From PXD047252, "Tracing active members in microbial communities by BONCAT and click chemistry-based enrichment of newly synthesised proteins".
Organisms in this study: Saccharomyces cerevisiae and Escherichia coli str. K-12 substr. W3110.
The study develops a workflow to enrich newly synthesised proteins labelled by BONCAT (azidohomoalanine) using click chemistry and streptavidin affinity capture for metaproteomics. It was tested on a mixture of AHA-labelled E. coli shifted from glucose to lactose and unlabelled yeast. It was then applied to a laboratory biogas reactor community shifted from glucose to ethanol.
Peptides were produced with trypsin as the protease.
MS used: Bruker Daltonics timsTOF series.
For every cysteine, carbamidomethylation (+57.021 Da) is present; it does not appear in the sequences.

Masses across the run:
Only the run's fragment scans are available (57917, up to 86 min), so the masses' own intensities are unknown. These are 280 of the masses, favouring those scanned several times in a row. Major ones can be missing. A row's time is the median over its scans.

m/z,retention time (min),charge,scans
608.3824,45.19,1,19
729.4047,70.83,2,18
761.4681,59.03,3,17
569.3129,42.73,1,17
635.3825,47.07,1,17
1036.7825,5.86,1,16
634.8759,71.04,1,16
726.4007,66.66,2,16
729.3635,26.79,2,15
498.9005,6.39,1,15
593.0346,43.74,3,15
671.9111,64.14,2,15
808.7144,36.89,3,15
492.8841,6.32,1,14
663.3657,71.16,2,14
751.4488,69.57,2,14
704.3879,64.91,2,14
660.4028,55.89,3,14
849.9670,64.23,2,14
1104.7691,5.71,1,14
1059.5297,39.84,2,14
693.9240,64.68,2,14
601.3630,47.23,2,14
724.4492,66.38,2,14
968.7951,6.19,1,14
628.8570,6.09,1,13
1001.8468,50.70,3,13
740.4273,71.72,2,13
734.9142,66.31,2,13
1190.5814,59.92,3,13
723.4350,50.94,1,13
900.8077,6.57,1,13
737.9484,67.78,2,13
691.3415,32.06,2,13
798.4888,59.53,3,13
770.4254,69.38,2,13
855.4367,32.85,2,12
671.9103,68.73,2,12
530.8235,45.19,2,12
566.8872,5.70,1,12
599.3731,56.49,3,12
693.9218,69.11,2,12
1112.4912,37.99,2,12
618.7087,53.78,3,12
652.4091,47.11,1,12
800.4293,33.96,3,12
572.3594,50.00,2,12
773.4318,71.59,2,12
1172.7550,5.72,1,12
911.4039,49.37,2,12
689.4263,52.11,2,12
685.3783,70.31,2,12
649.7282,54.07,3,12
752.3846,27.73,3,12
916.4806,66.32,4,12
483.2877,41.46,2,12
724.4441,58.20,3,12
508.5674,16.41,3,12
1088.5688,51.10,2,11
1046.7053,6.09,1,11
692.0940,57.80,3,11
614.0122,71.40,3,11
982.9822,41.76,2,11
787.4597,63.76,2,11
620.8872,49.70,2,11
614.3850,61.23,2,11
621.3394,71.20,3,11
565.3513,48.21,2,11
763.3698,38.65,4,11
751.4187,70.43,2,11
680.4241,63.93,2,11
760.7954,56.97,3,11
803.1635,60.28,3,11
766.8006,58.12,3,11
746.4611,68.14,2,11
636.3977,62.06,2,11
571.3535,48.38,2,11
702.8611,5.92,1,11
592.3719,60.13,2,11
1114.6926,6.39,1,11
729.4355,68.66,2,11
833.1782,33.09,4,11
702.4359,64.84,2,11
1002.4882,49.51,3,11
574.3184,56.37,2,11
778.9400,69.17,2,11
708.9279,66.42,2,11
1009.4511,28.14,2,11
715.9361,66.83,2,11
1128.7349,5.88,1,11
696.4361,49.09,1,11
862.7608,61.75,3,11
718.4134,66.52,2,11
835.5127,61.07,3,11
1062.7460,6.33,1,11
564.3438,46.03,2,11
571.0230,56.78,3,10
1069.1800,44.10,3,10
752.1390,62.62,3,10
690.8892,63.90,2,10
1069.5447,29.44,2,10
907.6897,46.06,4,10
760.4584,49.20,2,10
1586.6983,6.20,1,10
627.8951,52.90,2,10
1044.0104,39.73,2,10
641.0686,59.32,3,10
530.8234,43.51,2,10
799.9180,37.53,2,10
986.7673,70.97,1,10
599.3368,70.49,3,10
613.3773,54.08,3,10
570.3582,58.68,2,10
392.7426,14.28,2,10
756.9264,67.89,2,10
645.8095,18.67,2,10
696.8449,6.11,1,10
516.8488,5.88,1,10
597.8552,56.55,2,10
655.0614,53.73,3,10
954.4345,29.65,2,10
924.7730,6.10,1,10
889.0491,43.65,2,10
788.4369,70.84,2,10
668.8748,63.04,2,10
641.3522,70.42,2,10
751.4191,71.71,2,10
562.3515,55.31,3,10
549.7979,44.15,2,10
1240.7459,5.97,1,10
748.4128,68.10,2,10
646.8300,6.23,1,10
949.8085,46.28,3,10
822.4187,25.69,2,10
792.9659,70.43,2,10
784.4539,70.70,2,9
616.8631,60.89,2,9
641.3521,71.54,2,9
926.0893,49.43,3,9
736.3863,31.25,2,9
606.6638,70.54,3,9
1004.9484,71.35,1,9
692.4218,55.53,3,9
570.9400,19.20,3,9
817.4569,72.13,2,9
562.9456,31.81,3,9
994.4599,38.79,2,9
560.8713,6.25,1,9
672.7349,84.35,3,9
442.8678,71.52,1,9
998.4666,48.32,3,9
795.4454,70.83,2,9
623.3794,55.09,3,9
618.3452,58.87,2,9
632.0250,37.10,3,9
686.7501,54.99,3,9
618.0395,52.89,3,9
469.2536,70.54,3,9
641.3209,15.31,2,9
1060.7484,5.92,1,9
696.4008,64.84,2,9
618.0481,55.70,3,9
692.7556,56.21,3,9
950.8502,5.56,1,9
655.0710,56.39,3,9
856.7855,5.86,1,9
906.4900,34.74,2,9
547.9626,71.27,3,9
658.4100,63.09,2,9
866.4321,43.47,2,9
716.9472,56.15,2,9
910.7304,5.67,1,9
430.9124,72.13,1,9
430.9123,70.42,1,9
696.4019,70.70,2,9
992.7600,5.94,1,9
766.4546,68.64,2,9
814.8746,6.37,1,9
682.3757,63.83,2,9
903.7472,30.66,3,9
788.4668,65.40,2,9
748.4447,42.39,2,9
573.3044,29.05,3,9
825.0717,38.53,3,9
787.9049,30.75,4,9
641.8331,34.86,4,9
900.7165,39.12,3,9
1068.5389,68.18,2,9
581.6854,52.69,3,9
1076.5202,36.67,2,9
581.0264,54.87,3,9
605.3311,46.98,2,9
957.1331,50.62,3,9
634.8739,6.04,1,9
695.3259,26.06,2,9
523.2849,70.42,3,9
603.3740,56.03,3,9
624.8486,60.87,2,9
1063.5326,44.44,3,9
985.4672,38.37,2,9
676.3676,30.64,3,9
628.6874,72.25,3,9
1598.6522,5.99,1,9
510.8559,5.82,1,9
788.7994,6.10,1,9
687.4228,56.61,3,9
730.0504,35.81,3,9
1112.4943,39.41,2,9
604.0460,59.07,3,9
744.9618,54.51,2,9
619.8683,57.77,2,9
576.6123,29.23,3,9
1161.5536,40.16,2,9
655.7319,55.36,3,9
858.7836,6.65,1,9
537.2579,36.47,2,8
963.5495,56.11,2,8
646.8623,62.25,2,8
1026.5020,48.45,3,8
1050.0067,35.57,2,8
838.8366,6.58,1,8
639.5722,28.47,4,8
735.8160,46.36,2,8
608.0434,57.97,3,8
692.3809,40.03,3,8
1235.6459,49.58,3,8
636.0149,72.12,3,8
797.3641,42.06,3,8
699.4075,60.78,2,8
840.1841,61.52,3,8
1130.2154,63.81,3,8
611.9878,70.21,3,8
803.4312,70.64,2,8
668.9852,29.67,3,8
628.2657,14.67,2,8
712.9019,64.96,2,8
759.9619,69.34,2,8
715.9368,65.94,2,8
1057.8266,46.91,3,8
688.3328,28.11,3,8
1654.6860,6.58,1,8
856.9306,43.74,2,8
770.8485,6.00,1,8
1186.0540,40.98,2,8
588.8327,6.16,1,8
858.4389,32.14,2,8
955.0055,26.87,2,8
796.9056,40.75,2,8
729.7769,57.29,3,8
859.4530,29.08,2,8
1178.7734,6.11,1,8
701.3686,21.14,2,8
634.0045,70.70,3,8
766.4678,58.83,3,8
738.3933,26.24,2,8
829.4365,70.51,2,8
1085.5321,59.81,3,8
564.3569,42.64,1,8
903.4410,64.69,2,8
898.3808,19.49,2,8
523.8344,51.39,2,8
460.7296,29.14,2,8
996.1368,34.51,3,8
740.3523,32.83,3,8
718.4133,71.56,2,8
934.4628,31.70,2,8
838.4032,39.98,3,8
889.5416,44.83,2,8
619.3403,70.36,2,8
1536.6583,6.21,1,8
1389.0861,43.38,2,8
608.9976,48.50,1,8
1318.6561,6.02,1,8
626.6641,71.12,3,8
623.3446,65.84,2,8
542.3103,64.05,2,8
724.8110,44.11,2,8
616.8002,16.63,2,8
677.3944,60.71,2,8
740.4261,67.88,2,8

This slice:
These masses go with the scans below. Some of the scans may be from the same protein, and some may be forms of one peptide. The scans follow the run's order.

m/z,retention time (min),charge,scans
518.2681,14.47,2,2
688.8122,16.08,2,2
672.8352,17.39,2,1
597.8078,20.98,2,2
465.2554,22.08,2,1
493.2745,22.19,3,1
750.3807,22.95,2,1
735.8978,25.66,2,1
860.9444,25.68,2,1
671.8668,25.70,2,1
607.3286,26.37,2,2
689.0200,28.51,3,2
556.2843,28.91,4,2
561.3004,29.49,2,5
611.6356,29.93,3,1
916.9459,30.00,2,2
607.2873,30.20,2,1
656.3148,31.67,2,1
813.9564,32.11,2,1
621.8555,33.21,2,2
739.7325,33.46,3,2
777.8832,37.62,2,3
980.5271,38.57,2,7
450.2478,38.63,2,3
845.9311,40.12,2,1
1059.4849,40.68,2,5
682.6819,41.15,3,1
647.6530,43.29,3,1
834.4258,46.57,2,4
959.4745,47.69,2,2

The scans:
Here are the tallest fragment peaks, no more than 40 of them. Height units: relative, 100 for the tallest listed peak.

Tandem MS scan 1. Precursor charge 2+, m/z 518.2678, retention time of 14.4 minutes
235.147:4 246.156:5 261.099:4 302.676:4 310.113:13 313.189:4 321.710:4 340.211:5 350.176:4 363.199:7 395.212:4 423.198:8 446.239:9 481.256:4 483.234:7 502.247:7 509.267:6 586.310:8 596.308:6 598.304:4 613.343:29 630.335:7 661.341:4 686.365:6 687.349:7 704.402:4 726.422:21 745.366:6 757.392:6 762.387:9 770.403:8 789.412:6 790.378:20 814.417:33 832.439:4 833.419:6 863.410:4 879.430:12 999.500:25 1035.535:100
Matches:
- GFGATRAEAR [more likely than not]
Source protein: Small ribosomal subunit protein uS4 (rpsD, P0A7W0), if the peptide is right
Identified fragments:
precursor	1035.54
y8-NH3	814.42
b8	790.38
a8	762.39
y4	446.24
y7-NH3	757.39
y6-NH3	686.37
precursor-H2O++	509.27
y2	246.16
b7	661.34

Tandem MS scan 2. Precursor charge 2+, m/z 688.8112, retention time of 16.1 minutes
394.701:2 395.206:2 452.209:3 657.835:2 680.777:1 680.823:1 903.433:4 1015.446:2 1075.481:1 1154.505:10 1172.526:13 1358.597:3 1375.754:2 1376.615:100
Matches:
- GFPGDDEEAQRR [highly likely]
Source protein: Exodeoxyribonuclease III (xthA, P09030)
Identified fragments:
precursor	1376.62
y10	1172.53
y10-H2O	1154.51
y7	903.43
y7++	452.21
y6++	394.70
y9	1075.48

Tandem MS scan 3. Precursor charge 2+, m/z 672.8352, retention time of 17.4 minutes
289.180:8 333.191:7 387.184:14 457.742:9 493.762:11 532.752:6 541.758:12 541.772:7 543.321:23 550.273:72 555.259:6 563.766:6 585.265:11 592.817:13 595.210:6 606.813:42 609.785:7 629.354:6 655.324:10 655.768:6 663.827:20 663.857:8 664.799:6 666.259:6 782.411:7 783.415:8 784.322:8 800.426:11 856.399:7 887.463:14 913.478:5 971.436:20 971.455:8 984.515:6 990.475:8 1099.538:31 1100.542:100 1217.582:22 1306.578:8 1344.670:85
Matches:
- KPERSDLSADIN [more likely than not]
Source protein: Small ribosomal subunit protein uS4 (rpsD, P0A7W0), if the peptide is right
Identified fragments:
precursor	1344.67
b10++	550.27
b11++	606.81
b10	1099.54
precursor-H2O++	663.83
b10-NH3++	541.76
PERSD internal	585.27
y9	990.48
b9	984.52
b8	913.48

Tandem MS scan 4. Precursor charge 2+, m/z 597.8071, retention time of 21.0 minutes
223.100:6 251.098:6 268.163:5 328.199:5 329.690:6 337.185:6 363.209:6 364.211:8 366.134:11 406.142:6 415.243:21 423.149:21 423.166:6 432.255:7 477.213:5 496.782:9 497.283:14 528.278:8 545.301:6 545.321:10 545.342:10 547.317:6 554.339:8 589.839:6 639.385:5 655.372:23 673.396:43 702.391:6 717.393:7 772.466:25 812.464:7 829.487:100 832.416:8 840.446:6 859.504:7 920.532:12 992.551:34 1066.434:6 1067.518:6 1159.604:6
Matches:
- SDYGVQLREK [almost certain]
Source protein: Small ribosomal subunit protein uS4 (rpsD, P0A7W0)
Identified fragments:
y7	829.49
y5	673.40
y8	992.55
y6	772.47
y7++	415.24
b4	423.15
b3	366.13
y4	545.34
y8++	496.78
y3	432.26
y7-NH3	812.46
y5-H2O++	328.20

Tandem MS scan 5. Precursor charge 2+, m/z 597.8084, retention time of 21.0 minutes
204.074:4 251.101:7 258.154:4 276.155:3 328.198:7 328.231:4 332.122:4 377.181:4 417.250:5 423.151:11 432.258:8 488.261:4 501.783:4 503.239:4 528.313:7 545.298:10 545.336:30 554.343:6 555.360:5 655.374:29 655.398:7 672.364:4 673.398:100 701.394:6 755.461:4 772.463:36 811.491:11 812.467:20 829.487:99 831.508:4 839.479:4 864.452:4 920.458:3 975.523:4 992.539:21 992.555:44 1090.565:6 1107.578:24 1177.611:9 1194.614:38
The same precursor as scan 4 and at about the same time. The peaks in common include that scan's b4, y3, y4, y5, y6, y7 and y8.
Matches:
- SDYGVQLREK [almost certain]
Source protein: Small ribosomal subunit protein uS4 (rpsD, P0A7W0)
Identified fragments:
y5	673.40
y7	829.49
y8	992.56
precursor	1194.61
y6	772.46
y4	545.34
y9	1107.58
y7-NH3	812.47
b4	423.15
y3	432.26
y4-NH3	528.31
y5-H2O++	328.20
y8-NH3++	488.26
y8-NH3	975.52
y2	276.16

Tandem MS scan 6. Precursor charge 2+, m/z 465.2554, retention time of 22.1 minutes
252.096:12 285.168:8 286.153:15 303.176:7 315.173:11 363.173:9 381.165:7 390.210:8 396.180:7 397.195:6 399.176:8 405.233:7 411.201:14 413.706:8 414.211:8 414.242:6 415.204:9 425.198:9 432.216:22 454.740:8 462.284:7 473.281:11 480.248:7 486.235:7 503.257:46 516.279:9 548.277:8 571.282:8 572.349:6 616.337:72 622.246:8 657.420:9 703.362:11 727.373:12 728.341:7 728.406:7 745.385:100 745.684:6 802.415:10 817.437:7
Matches:
- ALELAEQR [almost certain]
Source protein: Small ribosomal subunit protein uS4 (rpsD, P0A7W0)
Identified fragments:
y6	745.39
y5	616.34
y4	503.26
y3	432.22
y2-NH3	286.15
y6-H2O	727.37
y3-H2O	414.21
y2-H2O	285.17
y4-NH3	486.24
y2	303.18

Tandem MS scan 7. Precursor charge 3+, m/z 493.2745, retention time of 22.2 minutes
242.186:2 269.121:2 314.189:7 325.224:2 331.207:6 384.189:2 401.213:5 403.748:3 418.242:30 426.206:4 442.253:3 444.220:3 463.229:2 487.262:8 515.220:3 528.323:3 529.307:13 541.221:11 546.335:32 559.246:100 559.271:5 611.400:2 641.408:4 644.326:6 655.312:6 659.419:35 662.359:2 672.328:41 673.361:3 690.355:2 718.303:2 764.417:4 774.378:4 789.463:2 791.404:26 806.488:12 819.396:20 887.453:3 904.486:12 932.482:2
Matches:
- REGTDLFLKSGVR [almost certain]
Source protein: Small ribosomal subunit protein uS4 (rpsD, P0A7W0)
Identified fragments:
b5	559.25
b6	672.33
y6	659.42
y5	546.34
y4	418.24
a7	791.40
b7	819.40
y5-NH3	529.31
a8	904.49
y7	806.49
y3	331.21
y4-NH3	401.21
y6-H2O	641.41
b4-H2O	426.21
b4	444.22
y5-H2O	528.32
y7++	403.75
b8	932.48
y7-NH3	789.46
LK internal	242.19
b2-NH3	269.12

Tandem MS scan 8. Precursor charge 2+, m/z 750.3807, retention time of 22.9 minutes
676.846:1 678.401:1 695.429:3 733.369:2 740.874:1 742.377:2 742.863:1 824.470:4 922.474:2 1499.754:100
Matches:
- FNAEVDEPRPGLR [highly likely]
Source protein: 3-mercaptopyruvate sulfurtransferase (sseA, P58388)
Identified fragments:
precursor	1499.75
y7	824.47
y6	695.43
y8-NH3	922.47
y12++	676.85
y6-NH3	678.40

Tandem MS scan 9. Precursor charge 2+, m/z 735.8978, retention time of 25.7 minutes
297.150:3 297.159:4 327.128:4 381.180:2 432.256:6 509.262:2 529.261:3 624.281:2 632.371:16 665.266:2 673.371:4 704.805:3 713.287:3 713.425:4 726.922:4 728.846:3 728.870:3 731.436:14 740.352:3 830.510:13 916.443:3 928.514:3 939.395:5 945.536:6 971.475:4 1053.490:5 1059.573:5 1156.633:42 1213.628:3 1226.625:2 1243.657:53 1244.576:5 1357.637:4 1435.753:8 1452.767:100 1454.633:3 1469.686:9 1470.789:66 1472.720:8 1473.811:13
Matches:
- QVSPNDVVSIREK [almost certain]
Source protein: Small ribosomal subunit protein uS4 (rpsD, P0A7W0)
Identified fragments:
precursor	1470.79
y11	1243.66
y10	1156.63
y5	632.37
y6	731.44
y7	830.51
y8	945.54
y3	432.26
y9	1059.57
PND internal	327.13
y6-H2O	713.43
b3-H2O	297.16
b7	740.35
y8-NH3	928.51
y11-NH3	1226.63

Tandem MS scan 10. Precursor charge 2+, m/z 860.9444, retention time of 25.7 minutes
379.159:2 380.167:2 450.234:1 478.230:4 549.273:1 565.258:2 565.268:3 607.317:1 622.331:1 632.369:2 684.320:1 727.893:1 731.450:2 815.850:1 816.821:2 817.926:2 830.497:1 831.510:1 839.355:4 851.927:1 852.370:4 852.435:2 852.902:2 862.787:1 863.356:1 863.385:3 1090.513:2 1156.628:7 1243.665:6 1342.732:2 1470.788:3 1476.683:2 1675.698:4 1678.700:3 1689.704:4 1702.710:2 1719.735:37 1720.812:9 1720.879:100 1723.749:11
Against scan 9, this peptide measures about 250.09 Da heavier. The peaks in common include scan 9's y5, y6, y7, y10 and y11.
Matches:
- SYQVSPNDVVSIREK [almost certain]
Source protein: Small ribosomal subunit protein uS4 (rpsD, P0A7W0)
Identified fragments:
precursor	1720.88
y10	1156.63
y11	1243.67
b4	478.23
y13	1470.79
y12	1342.73
y5	632.37
b3	379.16
precursor-NH3++	852.44
y6	731.45
b5	565.26
y7	830.50
a4	450.23
precursor-H2O++	851.93
y11++	622.33

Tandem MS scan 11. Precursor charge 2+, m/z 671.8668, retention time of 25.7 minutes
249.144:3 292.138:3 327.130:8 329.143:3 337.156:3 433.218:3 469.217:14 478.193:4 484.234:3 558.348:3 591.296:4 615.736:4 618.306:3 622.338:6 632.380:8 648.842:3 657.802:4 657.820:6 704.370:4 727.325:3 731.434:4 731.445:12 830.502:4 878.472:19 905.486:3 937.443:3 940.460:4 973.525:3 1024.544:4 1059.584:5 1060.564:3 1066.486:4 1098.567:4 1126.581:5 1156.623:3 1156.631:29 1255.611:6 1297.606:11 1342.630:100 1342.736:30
Compared with scan 9, this peptide measures about 128.06 Da lighter. The peaks in common include scan 9's y5, y6, y7, y9 and y10.
Matches:
- VSPNDVVSIREK [almost certain]
Source protein: Small ribosomal subunit protein uS4 (rpsD, P0A7W0)
Identified fragments:
precursor	1342.74
y10	1156.63
y6	731.45
y5	632.38
y11++	622.34
y9	1059.58
y7	830.50

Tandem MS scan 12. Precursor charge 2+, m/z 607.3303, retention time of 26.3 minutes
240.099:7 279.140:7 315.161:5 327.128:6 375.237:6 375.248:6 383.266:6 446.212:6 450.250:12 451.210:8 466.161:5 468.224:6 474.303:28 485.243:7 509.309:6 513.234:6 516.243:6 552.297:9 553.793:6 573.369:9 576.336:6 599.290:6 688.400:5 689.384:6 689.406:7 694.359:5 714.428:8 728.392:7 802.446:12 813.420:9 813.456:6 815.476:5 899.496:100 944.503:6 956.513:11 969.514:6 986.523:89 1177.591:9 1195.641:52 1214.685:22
Relative to scan 9, this peptide measures about 257.13 Da lighter. Moved by the same mass: scan 9's y5 to 375.24 (y3 here), y6 to 474.30 (y4 here), y7 to 573.37 (y5 here), y8 to 688.40 (y6 here), y9 to 802.45 (y7 here).
Matches:
- QVSPNDVVSIR [almost certain]
Source protein: Small ribosomal subunit protein uS4 (rpsD, P0A7W0)
Identified fragments:
y8	899.50
y9	986.52
y4	474.30
y7	802.45
y8++	450.25
y5	573.37
y3	375.24
y9-NH3	969.51
PND internal	327.13
b3	315.16
y6	688.40

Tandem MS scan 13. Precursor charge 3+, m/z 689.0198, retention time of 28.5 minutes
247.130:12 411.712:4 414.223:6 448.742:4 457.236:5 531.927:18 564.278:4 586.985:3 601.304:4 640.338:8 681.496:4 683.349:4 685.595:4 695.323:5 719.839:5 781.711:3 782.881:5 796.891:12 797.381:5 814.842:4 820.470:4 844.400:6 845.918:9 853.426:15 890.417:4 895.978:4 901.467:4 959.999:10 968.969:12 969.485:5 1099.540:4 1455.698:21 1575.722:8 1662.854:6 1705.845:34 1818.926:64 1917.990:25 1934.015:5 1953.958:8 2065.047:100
Matches:
- KPERSDLSADINEHLIVE [almost certain]
Source protein: Small ribosomal subunit protein uS4 (rpsD, P0A7W0)
Identified fragments:
precursor	2065.05
b16	1818.93
b15	1705.85
b17	1917.99
b13	1455.70
y7	853.43
b14++	796.89
y17++	968.97
y2	247.13
b14-NH3	1575.72
b8++	457.24
b13-NH3++	719.84
b16-NH3++	901.47
precursor-NH3+++	683.35
b10	1099.54

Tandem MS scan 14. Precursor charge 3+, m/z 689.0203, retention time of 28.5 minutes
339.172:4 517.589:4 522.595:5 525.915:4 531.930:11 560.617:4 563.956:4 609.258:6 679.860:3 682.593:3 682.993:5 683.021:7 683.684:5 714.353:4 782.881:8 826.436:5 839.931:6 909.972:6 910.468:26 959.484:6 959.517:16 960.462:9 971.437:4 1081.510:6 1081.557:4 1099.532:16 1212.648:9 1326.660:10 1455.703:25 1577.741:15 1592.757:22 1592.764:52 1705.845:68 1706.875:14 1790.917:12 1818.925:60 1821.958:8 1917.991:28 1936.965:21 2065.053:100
The same precursor as scan 13 and at about the same time. Recurring here: scan 13's b10, b13, b15, b16 and b17.
Matches:
- KPERSDLSADINEHLIVE [almost certain]
Source protein: Small ribosomal subunit protein uS4 (rpsD, P0A7W0)
Identified fragments:
precursor	2065.05
b15	1705.85
b16	1818.93
b14	1592.76
b17	1917.99
b13	1455.70
y17	1936.97
b17++	959.52
b10	1099.53
b12	1326.66
y17-NH3++	960.46
precursor-H2O+++	683.02
b10-H2O	1081.51
b16++	909.97
b7	826.44
y9	1081.56

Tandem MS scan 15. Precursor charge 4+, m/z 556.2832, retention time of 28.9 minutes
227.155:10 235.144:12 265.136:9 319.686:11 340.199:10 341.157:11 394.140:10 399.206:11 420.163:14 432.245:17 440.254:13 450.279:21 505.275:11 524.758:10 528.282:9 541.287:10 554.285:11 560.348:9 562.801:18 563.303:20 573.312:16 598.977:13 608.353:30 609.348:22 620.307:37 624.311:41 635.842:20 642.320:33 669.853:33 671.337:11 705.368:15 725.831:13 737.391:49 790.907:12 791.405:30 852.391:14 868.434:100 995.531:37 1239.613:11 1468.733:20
Matches:
- EKPTWLEVDAGKMEGTFKR [highly likely]
Source protein: Small ribosomal subunit protein uS4 (rpsD, P0A7W0)
Identified fragments:
y7	868.43
y6	737.39
b5-H2O	624.31
y11++	620.31
y12++	669.85
b5	642.32
y5	608.35
y3	450.28
y10++ isotope	563.30
b13-NH3	1468.73
y10++	562.80
y14++	790.91
y10-NH3++	554.29
y11	1239.61
WLEV internal	528.28

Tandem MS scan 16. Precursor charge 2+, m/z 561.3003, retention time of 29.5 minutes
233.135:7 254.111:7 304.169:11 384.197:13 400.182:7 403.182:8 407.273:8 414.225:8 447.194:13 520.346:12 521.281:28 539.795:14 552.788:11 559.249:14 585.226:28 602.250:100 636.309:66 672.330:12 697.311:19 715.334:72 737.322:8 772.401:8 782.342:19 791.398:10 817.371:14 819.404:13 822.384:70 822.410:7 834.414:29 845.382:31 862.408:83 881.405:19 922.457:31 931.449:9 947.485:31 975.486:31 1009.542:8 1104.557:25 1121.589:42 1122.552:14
Matches:
- (carb)-REGTDLFLK [about even]
Source protein: Small ribosomal subunit protein uS4 (rpsD, P0A7W0), if the peptide is right
Identified fragments:
b5	602.25
b7	862.41
b6	715.33
precursor	1121.59
b8	975.49
b7-NH3	845.38
a8	947.49
b5-NH3	585.23
y4	520.35
precursor-NH3++	552.79

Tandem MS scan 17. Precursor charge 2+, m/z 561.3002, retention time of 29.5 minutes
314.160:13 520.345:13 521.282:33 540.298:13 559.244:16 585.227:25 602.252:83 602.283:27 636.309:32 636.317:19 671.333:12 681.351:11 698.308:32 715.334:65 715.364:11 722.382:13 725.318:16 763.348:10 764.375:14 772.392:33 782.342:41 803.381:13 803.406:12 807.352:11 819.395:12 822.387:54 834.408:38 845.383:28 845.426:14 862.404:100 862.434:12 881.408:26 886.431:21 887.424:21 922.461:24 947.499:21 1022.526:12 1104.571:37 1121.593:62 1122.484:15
Matches: unidentified

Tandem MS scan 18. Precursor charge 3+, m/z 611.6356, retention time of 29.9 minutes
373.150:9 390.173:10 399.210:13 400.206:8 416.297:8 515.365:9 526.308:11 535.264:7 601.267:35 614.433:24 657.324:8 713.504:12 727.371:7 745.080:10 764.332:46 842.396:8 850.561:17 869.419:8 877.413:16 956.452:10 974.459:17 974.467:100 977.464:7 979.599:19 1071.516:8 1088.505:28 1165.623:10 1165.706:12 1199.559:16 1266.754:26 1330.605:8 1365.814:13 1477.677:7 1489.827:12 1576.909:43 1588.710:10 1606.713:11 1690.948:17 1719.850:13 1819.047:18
Matches:
- IIEFNQNPLYSDHSR [almost certain]
Source protein: Soluble pyridine nucleotide transhydrogenase (sthA, Q8X727)
Identified fragments:
y8	974.47
y6	764.33
y5	601.27
y9	1088.51
y7	877.41
y10-NH3	1199.56
y3	399.21
y13	1606.71
FNQ internal	390.17
y13-H2O	1588.71
y8-H2O	956.45
b7-NH3	842.40
y11	1330.61
b6-H2O	727.37
y12	1477.68
Probable second peptide in the scan: NVDDALKNPNVTSVEHVVVLKR (4+, m/z 612.34): y3 416.30, y4 515.37, y5 614.43, y6 713.50, y7 850.56, y8 979.60, y10 1165.71, y11 1266.75, y12 1365.81, y14 1576.91, y15 1690.95, y16 1819.05

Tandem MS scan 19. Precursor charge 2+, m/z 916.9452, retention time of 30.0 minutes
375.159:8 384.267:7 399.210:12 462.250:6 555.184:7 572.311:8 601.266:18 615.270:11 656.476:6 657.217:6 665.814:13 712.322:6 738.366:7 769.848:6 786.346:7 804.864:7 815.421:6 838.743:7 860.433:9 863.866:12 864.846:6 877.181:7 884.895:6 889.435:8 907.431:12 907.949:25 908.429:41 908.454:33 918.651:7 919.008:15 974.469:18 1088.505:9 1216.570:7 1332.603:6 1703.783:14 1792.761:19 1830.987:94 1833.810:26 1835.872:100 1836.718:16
Same neutral mass as scan 18, at another charge and at about the same time. Recurring here: scan 18's y3, y5, y8 and y9.
Matches:
- IIEFNQNPLYSDHSR [highly likely]
Source protein: Soluble pyridine nucleotide transhydrogenase (sthA, Q8X727)
Identified fragments:
precursor-NH3++	908.43
precursor-H2O++ isotope	908.45
precursor-H2O++	907.95
y5	601.27
y8	974.47
y11++	665.81
y3	399.21
y9	1088.51
y10	1216.57

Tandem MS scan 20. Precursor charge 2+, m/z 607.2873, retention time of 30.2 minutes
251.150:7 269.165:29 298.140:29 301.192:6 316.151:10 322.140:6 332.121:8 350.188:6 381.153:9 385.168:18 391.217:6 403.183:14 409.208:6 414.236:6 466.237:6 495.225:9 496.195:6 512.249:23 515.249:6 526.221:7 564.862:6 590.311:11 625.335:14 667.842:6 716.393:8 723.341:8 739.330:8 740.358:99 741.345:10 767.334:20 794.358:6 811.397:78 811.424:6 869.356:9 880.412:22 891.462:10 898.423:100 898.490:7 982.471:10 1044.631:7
Matches:
- SDLSADINEHL [almost certain]
Source protein: Small ribosomal subunit protein uS4 (rpsD, P0A7W0)
Identified fragments:
y8	898.42
y6	740.36
y7	811.40
y2	269.17
b3-H2O	298.14
y4	512.25
y8-H2O	880.41
b4-H2O	385.17
b4	403.18
y5	625.34
b3	316.15
y4-NH3	495.23
NEH internal	381.15
y6-NH3	723.34
y2-H2O	251.15

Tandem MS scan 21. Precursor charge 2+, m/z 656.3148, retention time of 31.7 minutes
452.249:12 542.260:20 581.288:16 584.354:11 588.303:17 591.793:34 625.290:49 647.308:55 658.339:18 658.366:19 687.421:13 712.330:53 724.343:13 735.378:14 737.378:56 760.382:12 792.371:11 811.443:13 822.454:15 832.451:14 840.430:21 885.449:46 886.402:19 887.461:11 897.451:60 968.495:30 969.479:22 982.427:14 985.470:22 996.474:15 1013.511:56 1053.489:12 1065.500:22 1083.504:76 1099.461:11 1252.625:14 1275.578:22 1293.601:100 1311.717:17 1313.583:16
Matches:
- EVDAGKMEGTFK [almost certain]
Source protein: Small ribosomal subunit protein uS4 (rpsD, P0A7W0)
Identified fragments:
y10	1083.50
y8	897.45
precursor-H2O++	647.31
y6	712.33
y11++	591.79
y9	968.50
y10-H2O	1065.50
y7	840.43
y10++	542.26
y5	581.29
y4	452.25

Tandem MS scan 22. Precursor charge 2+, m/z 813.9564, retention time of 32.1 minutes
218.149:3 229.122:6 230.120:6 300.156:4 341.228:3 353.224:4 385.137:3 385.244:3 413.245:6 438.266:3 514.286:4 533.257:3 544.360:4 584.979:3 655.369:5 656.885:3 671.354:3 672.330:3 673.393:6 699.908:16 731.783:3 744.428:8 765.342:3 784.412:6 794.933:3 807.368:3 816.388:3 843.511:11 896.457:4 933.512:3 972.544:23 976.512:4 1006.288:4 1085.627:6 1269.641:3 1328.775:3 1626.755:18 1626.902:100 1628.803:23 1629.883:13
Matches:
- VEALEIEVAELKQR [almost certain]
Source protein: UPF0502 protein YceH (yceH, Q8X8M9)
Identified fragments:
y8	972.54
y12++	699.91
y7	843.51
y6	744.43
y5	673.39
b7	784.41
y9	1085.63
b4	413.25
b2	229.12
b6	655.37
b3	300.16
y4	544.36
a4	385.24

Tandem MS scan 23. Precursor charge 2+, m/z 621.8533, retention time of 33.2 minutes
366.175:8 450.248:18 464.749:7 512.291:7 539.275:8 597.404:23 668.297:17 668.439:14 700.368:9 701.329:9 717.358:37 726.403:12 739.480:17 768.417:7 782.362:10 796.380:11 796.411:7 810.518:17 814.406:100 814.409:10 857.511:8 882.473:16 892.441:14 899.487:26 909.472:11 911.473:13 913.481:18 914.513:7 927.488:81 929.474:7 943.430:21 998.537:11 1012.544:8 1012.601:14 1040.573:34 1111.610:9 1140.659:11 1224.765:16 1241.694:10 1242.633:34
Matches:
- LKGNTGENLLAL [more likely than not]
Source protein: Small ribosomal subunit protein uS4 (rpsD, P0A7W0), if the peptide is right
Identified fragments:
b8	814.41
b9	927.49
b10	1040.57
b9-H2O	909.47
b11	1111.61
b7	700.37

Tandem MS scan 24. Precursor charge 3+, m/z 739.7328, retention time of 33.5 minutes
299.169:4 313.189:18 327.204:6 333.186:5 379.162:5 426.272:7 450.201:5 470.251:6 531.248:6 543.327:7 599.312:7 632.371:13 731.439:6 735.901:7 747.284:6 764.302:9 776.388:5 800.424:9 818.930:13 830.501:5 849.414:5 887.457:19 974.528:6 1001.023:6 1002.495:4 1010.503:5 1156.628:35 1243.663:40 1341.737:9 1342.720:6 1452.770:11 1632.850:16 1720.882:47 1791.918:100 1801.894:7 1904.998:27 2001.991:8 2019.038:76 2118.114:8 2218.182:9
Relative to scan 10, the neutral mass is about 496.30 Da heavier. Recurring here: scan 10's y5, y6, y7, y10, y11 and y12. Moved by the same mass: that scan's b4 to 974.53 (b9 here).
Matches:
- VVNIASYQVSPNDVVSIREK [almost certain]
Source protein: Small ribosomal subunit protein uS4 (rpsD, P0A7W0)
Identified fragments:
y16	1791.92
y18	2019.04
y15	1720.88
y11	1243.66
y10	1156.63
y17	1905.00
y16-H2O++	887.46
b3	313.19
y5	632.37
y13-H2O	1452.77
y19	2118.11
b4	426.27
y13++	735.90
VNI internal	327.20
y18-H2O++	1001.02
y12	1342.72
b9	974.53
y6	731.44
ASYQ internal	450.20
y7	830.50
SYQ internal	379.16
NIA internal	299.17
Probable second peptide in the scan: FDGNACVLLNNNSEQPIGTR (3+, m/z 740.35): y3 333.19, y5 543.33, b7 764.30, y7 800.42

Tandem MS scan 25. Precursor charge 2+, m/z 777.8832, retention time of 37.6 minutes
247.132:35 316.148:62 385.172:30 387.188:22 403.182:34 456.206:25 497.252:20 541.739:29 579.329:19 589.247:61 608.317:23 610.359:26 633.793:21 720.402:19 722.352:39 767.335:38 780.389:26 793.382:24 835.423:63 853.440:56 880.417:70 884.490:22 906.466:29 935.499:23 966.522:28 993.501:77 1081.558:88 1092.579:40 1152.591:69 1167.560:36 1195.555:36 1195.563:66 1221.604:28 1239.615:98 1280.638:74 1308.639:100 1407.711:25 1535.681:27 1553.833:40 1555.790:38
Against scan 20, this peptide measures about 341.19 Da heavier. Shared peaks include that scan's b3 and b4. Moved by the same mass: scan 20's y2 to 610.36 (y5 here), y4 to 853.44 (y7 here), y5 to 966.52 (y8 here), y6 to 1081.56 (y9 here), y7 to 1152.59 (y10 here).
Matches:
- SDLSADINEHLIVE [almost certain]
Source protein: Small ribosomal subunit protein uS4 (rpsD, P0A7W0)
Identified fragments:
b12	1308.64
y11	1239.62
y9	1081.56
a12	1280.64
y10	1152.59
y7-H2O	835.42
b3	316.15
b6	589.25
y7	853.44
b11	1195.56
a11	1167.56
y2	247.13
b4	403.18
b4-H2O	385.17
b10++	541.74
y11-H2O	1221.60
y8	966.52
y5	610.36
b5-H2O	456.21
b13	1407.71
DLSA internal	387.19

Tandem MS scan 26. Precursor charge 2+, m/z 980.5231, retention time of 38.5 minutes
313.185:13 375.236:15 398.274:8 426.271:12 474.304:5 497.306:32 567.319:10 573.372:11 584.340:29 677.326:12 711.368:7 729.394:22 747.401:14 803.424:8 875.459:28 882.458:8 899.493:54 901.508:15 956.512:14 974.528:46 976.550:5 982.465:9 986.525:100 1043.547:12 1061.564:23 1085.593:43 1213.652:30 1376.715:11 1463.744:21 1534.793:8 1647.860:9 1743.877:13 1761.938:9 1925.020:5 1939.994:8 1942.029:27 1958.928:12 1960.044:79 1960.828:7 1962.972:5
Relative to scan 24, the neutral mass is about 257.14 Da lighter. The peaks in common include scan 24's b3, b4 and b9. Shifted by that mass: scan 24's y5 to 375.24 (y3 here), y6 to 474.30 (y4 here), y10 to 899.49 (y8 here), y11 to 986.53 (y9 here), y12 to 1085.59 (y10 here).
Matches:
- VVNIASYQVSPNDVVSIR [almost certain]
Source protein: Small ribosomal subunit protein uS4 (rpsD, P0A7W0)
Identified fragments:
y9	986.53
precursor	1960.04
y8	899.49
b9	974.53
y10	1085.59
b5	497.31
y11	1213.65
b6	584.34
b8	875.46
b10	1061.56
b7-H2O	729.39
y13	1463.74
y3	375.24
b9-H2O	956.51
b7	747.40
b3	313.19
b4	426.27
b10-H2O	1043.55
y5	573.37
y12	1376.72
b6-NH3	567.32
y15	1647.86
y8-NH3	882.46
a4	398.27
y14	1534.79
y4	474.30

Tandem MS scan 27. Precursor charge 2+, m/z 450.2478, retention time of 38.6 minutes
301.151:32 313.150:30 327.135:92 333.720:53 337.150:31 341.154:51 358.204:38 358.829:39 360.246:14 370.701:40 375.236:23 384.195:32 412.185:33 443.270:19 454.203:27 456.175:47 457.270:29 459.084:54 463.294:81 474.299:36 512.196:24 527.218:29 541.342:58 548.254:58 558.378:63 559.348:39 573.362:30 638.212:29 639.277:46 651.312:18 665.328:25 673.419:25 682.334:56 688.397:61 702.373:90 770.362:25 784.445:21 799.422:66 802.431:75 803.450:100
Compared with scan 12, this peptide measures about 314.16 Da lighter. The peaks in common include scan 12's y3, y4, y5, y6 and y7.
Matches:
- PNDVVSIR [almost certain]
Source protein: Small ribosomal subunit protein uS4 (rpsD, P0A7W0)
Identified fragments:
b3	327.14
y7	802.43
y6	688.40
y3-NH3	358.20
y4	474.30
y5	573.36
y4-NH3	457.27
y3	375.24
y7-H2O	784.45

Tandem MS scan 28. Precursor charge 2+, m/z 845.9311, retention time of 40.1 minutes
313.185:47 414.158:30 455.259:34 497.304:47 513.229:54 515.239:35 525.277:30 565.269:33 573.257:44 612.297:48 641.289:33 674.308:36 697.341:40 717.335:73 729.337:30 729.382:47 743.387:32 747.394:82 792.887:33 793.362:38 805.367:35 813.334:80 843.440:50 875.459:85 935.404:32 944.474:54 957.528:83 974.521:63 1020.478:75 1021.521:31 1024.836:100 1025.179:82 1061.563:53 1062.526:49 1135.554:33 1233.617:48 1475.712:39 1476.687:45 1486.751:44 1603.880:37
Against scan 26, this peptide measures about 269.18 Da lighter. Shared peaks include scan 26's b3, b5, b7, b8, b9 and b10. Moved by the same mass: that scan's y9 to 717.34 (y7 here), y11 to 944.47 (y9 here).
Matches:
- VVNIASYQVSPNDVVS [highly likely]
Source protein: Small ribosomal subunit protein uS4 (rpsD, P0A7W0)
Identified fragments:
b8	875.46
b7	747.39
y7	717.34
b9	974.52
y9	944.47
b10	1061.56
y6-H2O	612.30
b7-H2O	729.38
b5	497.30
b3	313.19
b14	1486.75
y14-NH3	1475.71
y5-H2O	515.24
SPND internal	414.16

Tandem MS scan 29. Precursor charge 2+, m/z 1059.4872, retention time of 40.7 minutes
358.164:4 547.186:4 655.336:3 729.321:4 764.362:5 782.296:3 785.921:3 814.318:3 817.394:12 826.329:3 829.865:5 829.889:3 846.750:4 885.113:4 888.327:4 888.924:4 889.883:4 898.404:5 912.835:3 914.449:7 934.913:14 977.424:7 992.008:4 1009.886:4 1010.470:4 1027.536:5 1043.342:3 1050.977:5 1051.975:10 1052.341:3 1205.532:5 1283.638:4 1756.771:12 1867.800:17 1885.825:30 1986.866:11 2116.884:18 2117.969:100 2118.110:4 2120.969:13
Matches:
- FVDEHTLALDCPDGSVETL [highly likely]
Source protein: Soluble pyridine nucleotide transhydrogenase (sthA, Q8X727)
Identified fragments:
precursor	2117.97
b17	1885.83
b17-H2O	1867.80
y8	817.39
b16	1756.77
b18	1986.87
y9	977.42
y11	1205.53
precursor-NH3++	1050.98
b6	729.32

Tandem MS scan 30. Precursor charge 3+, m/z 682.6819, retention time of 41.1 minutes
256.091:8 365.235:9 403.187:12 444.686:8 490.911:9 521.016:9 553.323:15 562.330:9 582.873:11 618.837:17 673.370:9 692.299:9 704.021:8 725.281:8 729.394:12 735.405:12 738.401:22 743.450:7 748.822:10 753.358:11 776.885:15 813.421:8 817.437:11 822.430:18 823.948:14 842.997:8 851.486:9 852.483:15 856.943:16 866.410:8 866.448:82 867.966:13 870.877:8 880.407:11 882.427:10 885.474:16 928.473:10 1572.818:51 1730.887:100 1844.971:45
Relative to scan 25, this peptide measures about 491.27 Da heavier. The peaks in common include scan 25's b4. Moved by the same mass: scan 25's y2 to 738.40 (y6 here), y9 to 1572.82 (y13 here), y11 to 1730.89 (y15 here).
Matches:
- SDLSADINEHLIVELYSK [highly likely]
Source protein: Small ribosomal subunit protein uS4 (rpsD, P0A7W0)
Identified fragments:
y15	1730.89
y13	1572.82
y6	738.40
y14++	822.43
y15-H2O++	856.94
y12++	729.39
b4	403.19
y7	851.49
y14-H2O++	813.42

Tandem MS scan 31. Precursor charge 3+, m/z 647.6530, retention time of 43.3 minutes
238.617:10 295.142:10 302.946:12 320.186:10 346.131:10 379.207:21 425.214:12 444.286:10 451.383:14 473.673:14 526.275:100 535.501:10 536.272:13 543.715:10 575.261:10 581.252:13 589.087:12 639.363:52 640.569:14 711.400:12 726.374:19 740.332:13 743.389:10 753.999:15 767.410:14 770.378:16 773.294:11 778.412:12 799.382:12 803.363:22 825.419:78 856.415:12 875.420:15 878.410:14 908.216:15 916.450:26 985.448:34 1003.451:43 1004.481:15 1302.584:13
Matches:
- EGELKTTDELDAIFFGR [highly likely]
Source protein: 3-mercaptopyruvate sulfurtransferase (sseA, P58388)
Identified fragments:
y4	526.28
y7	825.42
y5	639.36
b9	1003.45
b9-H2O	985.45
y3	379.21
b16-NH3++	875.42
b12	1302.58
b8-H2O	856.42
y5++	320.19
FF internal	295.14

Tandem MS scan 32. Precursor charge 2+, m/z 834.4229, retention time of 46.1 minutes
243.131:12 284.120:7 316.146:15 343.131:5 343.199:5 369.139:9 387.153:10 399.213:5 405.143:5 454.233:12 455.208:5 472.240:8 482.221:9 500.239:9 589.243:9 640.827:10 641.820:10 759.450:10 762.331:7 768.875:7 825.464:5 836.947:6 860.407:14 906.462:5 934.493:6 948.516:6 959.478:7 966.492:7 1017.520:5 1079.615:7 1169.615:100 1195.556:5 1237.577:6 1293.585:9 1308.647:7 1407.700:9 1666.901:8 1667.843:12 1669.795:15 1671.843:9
Relative to scan 25, the neutral mass is about 113.08 Da heavier. Recurring here: that scan's b3, b6, b11, b12 and b13. Moved by the same mass: that scan's y8 to 1079.62 (y9 here).
Matches:
- SDLSADINEHLIVEL [highly likely]
Source protein: Small ribosomal subunit protein uS4 (rpsD, P0A7W0)
Identified fragments:
b3	316.15
y2-H2O	243.13
precursor	1667.84
b13	1407.70
b6	589.24
y9	1079.62
b12	1308.65
b14++	768.88
y8-H2O	948.52
b11	1195.56

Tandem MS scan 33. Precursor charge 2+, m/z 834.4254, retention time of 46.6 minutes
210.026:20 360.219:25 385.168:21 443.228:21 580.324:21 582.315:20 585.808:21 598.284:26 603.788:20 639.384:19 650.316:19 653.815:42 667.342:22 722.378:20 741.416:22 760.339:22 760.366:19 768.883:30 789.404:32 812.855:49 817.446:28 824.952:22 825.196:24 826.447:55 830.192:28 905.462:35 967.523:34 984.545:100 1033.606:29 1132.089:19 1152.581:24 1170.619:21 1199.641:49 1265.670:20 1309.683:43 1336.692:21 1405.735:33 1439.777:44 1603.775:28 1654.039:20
Against scan 25, this peptide measures about 113.08 Da heavier. Moved by the same mass, divided by the ion's charge: that scan's b10++ to 598.28 (b11++ here), y2 to 360.22 (y3 here), y10 to 1265.67 (y11 here).
Matches:
- SDLSADINEHLIVEL [about even]
Source protein: Small ribosomal subunit protein uS4 (rpsD, P0A7W0), if the peptide is right
Identified fragments:
b14++	768.88
b11++	598.28
y3	360.22
b4-H2O	385.17
y11	1265.67
b14-NH3++	760.37

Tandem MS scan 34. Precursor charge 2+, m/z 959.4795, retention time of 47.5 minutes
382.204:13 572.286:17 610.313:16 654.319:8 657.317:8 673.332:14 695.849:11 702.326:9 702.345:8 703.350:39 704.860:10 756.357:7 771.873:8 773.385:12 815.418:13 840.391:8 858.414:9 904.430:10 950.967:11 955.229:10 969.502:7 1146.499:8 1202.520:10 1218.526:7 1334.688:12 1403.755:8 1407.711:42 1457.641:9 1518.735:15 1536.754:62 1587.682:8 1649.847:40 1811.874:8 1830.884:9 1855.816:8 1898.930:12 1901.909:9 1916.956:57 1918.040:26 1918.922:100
Matches:
- SDLSADINEHLIVELYS [about even]
Source protein: Small ribosomal subunit protein uS4 (rpsD, P0A7W0), if the peptide is right
Identified fragments:
b14	1536.75
b13	1407.71
b15	1649.85
y5	610.31
b14-H2O	1518.74
y3	382.20
b13-NH3++	695.85
precursor-NH3++	950.97
y16	1830.88
b7	702.33

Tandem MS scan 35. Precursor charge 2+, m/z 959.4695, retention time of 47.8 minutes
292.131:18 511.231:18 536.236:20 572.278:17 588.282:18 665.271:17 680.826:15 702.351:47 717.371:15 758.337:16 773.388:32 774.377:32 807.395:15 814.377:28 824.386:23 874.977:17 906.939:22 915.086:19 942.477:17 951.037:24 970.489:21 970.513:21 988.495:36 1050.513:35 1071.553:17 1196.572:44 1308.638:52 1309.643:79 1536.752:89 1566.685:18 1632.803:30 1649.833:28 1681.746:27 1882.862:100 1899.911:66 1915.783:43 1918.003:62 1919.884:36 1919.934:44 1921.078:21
Matches:
- SDLSADINEHLIVELYS [more likely than not]
Source protein: Small ribosomal subunit protein uS4 (rpsD, P0A7W0), if the peptide is right
Identified fragments:
b14	1536.75
b12 isotope	1309.64
b12	1308.64
b15-NH3	1632.80
b15	1649.83
b16++	906.94
y4	511.23

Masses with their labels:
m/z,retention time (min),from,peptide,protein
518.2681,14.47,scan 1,GFGATRAEAR (uncertain),"rpsD, if the peptide is right"
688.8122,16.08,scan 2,GFPGDDEEAQRR,xthA
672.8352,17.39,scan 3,KPERSDLSADIN (uncertain),"rpsD, if the peptide is right"
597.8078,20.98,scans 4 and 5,SDYGVQLREK,rpsD
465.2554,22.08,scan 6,ALELAEQR,rpsD
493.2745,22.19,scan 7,REGTDLFLKSGVR,rpsD
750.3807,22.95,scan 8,FNAEVDEPRPGLR,sseA
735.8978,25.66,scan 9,QVSPNDVVSIREK,rpsD
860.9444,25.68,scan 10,SYQVSPNDVVSIREK,rpsD
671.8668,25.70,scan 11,VSPNDVVSIREK,rpsD
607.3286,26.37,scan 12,QVSPNDVVSIR,rpsD
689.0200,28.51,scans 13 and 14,KPERSDLSADINEHLIVE,rpsD
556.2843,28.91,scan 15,EKPTWLEVDAGKMEGTFKR,rpsD
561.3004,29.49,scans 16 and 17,(carb)-REGTDLFLK (only a guess),"rpsD, if the peptide is right"
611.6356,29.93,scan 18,IIEFNQNPLYSDHSR,sthA
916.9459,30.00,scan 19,IIEFNQNPLYSDHSR,sthA
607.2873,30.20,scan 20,SDLSADINEHL,rpsD
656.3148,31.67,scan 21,EVDAGKMEGTFK,rpsD
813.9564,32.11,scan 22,VEALEIEVAELKQR,yceH
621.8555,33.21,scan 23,LKGNTGENLLAL (uncertain),"rpsD, if the peptide is right"
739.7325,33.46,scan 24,VVNIASYQVSPNDVVSIREK,rpsD
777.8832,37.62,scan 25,SDLSADINEHLIVE,rpsD
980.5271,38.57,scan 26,VVNIASYQVSPNDVVSIR,rpsD
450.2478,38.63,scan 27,PNDVVSIR,rpsD
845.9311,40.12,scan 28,VVNIASYQVSPNDVVS,rpsD
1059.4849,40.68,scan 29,FVDEHTLALDCPDGSVETL,sthA
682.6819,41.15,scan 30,SDLSADINEHLIVELYSK,rpsD
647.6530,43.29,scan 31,EGELKTTDELDAIFFGR,sseA
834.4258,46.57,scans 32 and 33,SDLSADINEHLIVEL,rpsD
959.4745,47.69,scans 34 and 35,SDLSADINEHLIVELYS (uncertain),"rpsD, if the peptide is right"

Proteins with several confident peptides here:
- Scans 4, 5, 6, 7, 9, 10, 11, 12, 13, 14, 15, 20, 21, 24, 25, 26, 27, 28, 30 and 32: 18 peptides of Small ribosomal subunit protein uS4 (rpsD, P0A7W0). These scans cover residues 14-26, 49-58, 129-148 and 158-206 of its 206 residues. Scans 1, 3, 16, 23, 33, 34 and 35 may belong here too.
- Scans 8 and 31: 2 peptides of 3-mercaptopyruvate sulfurtransferase (sseA, P58388). These scans cover residues 180-192 and 210-226 of its 281 residues.
- Scans 18, 19 and 29: 2 peptides of Soluble pyridine nucleotide transhydrogenase (sthA, Q8X727). These scans cover residues 63-77 and 119-137 of its 466 residues.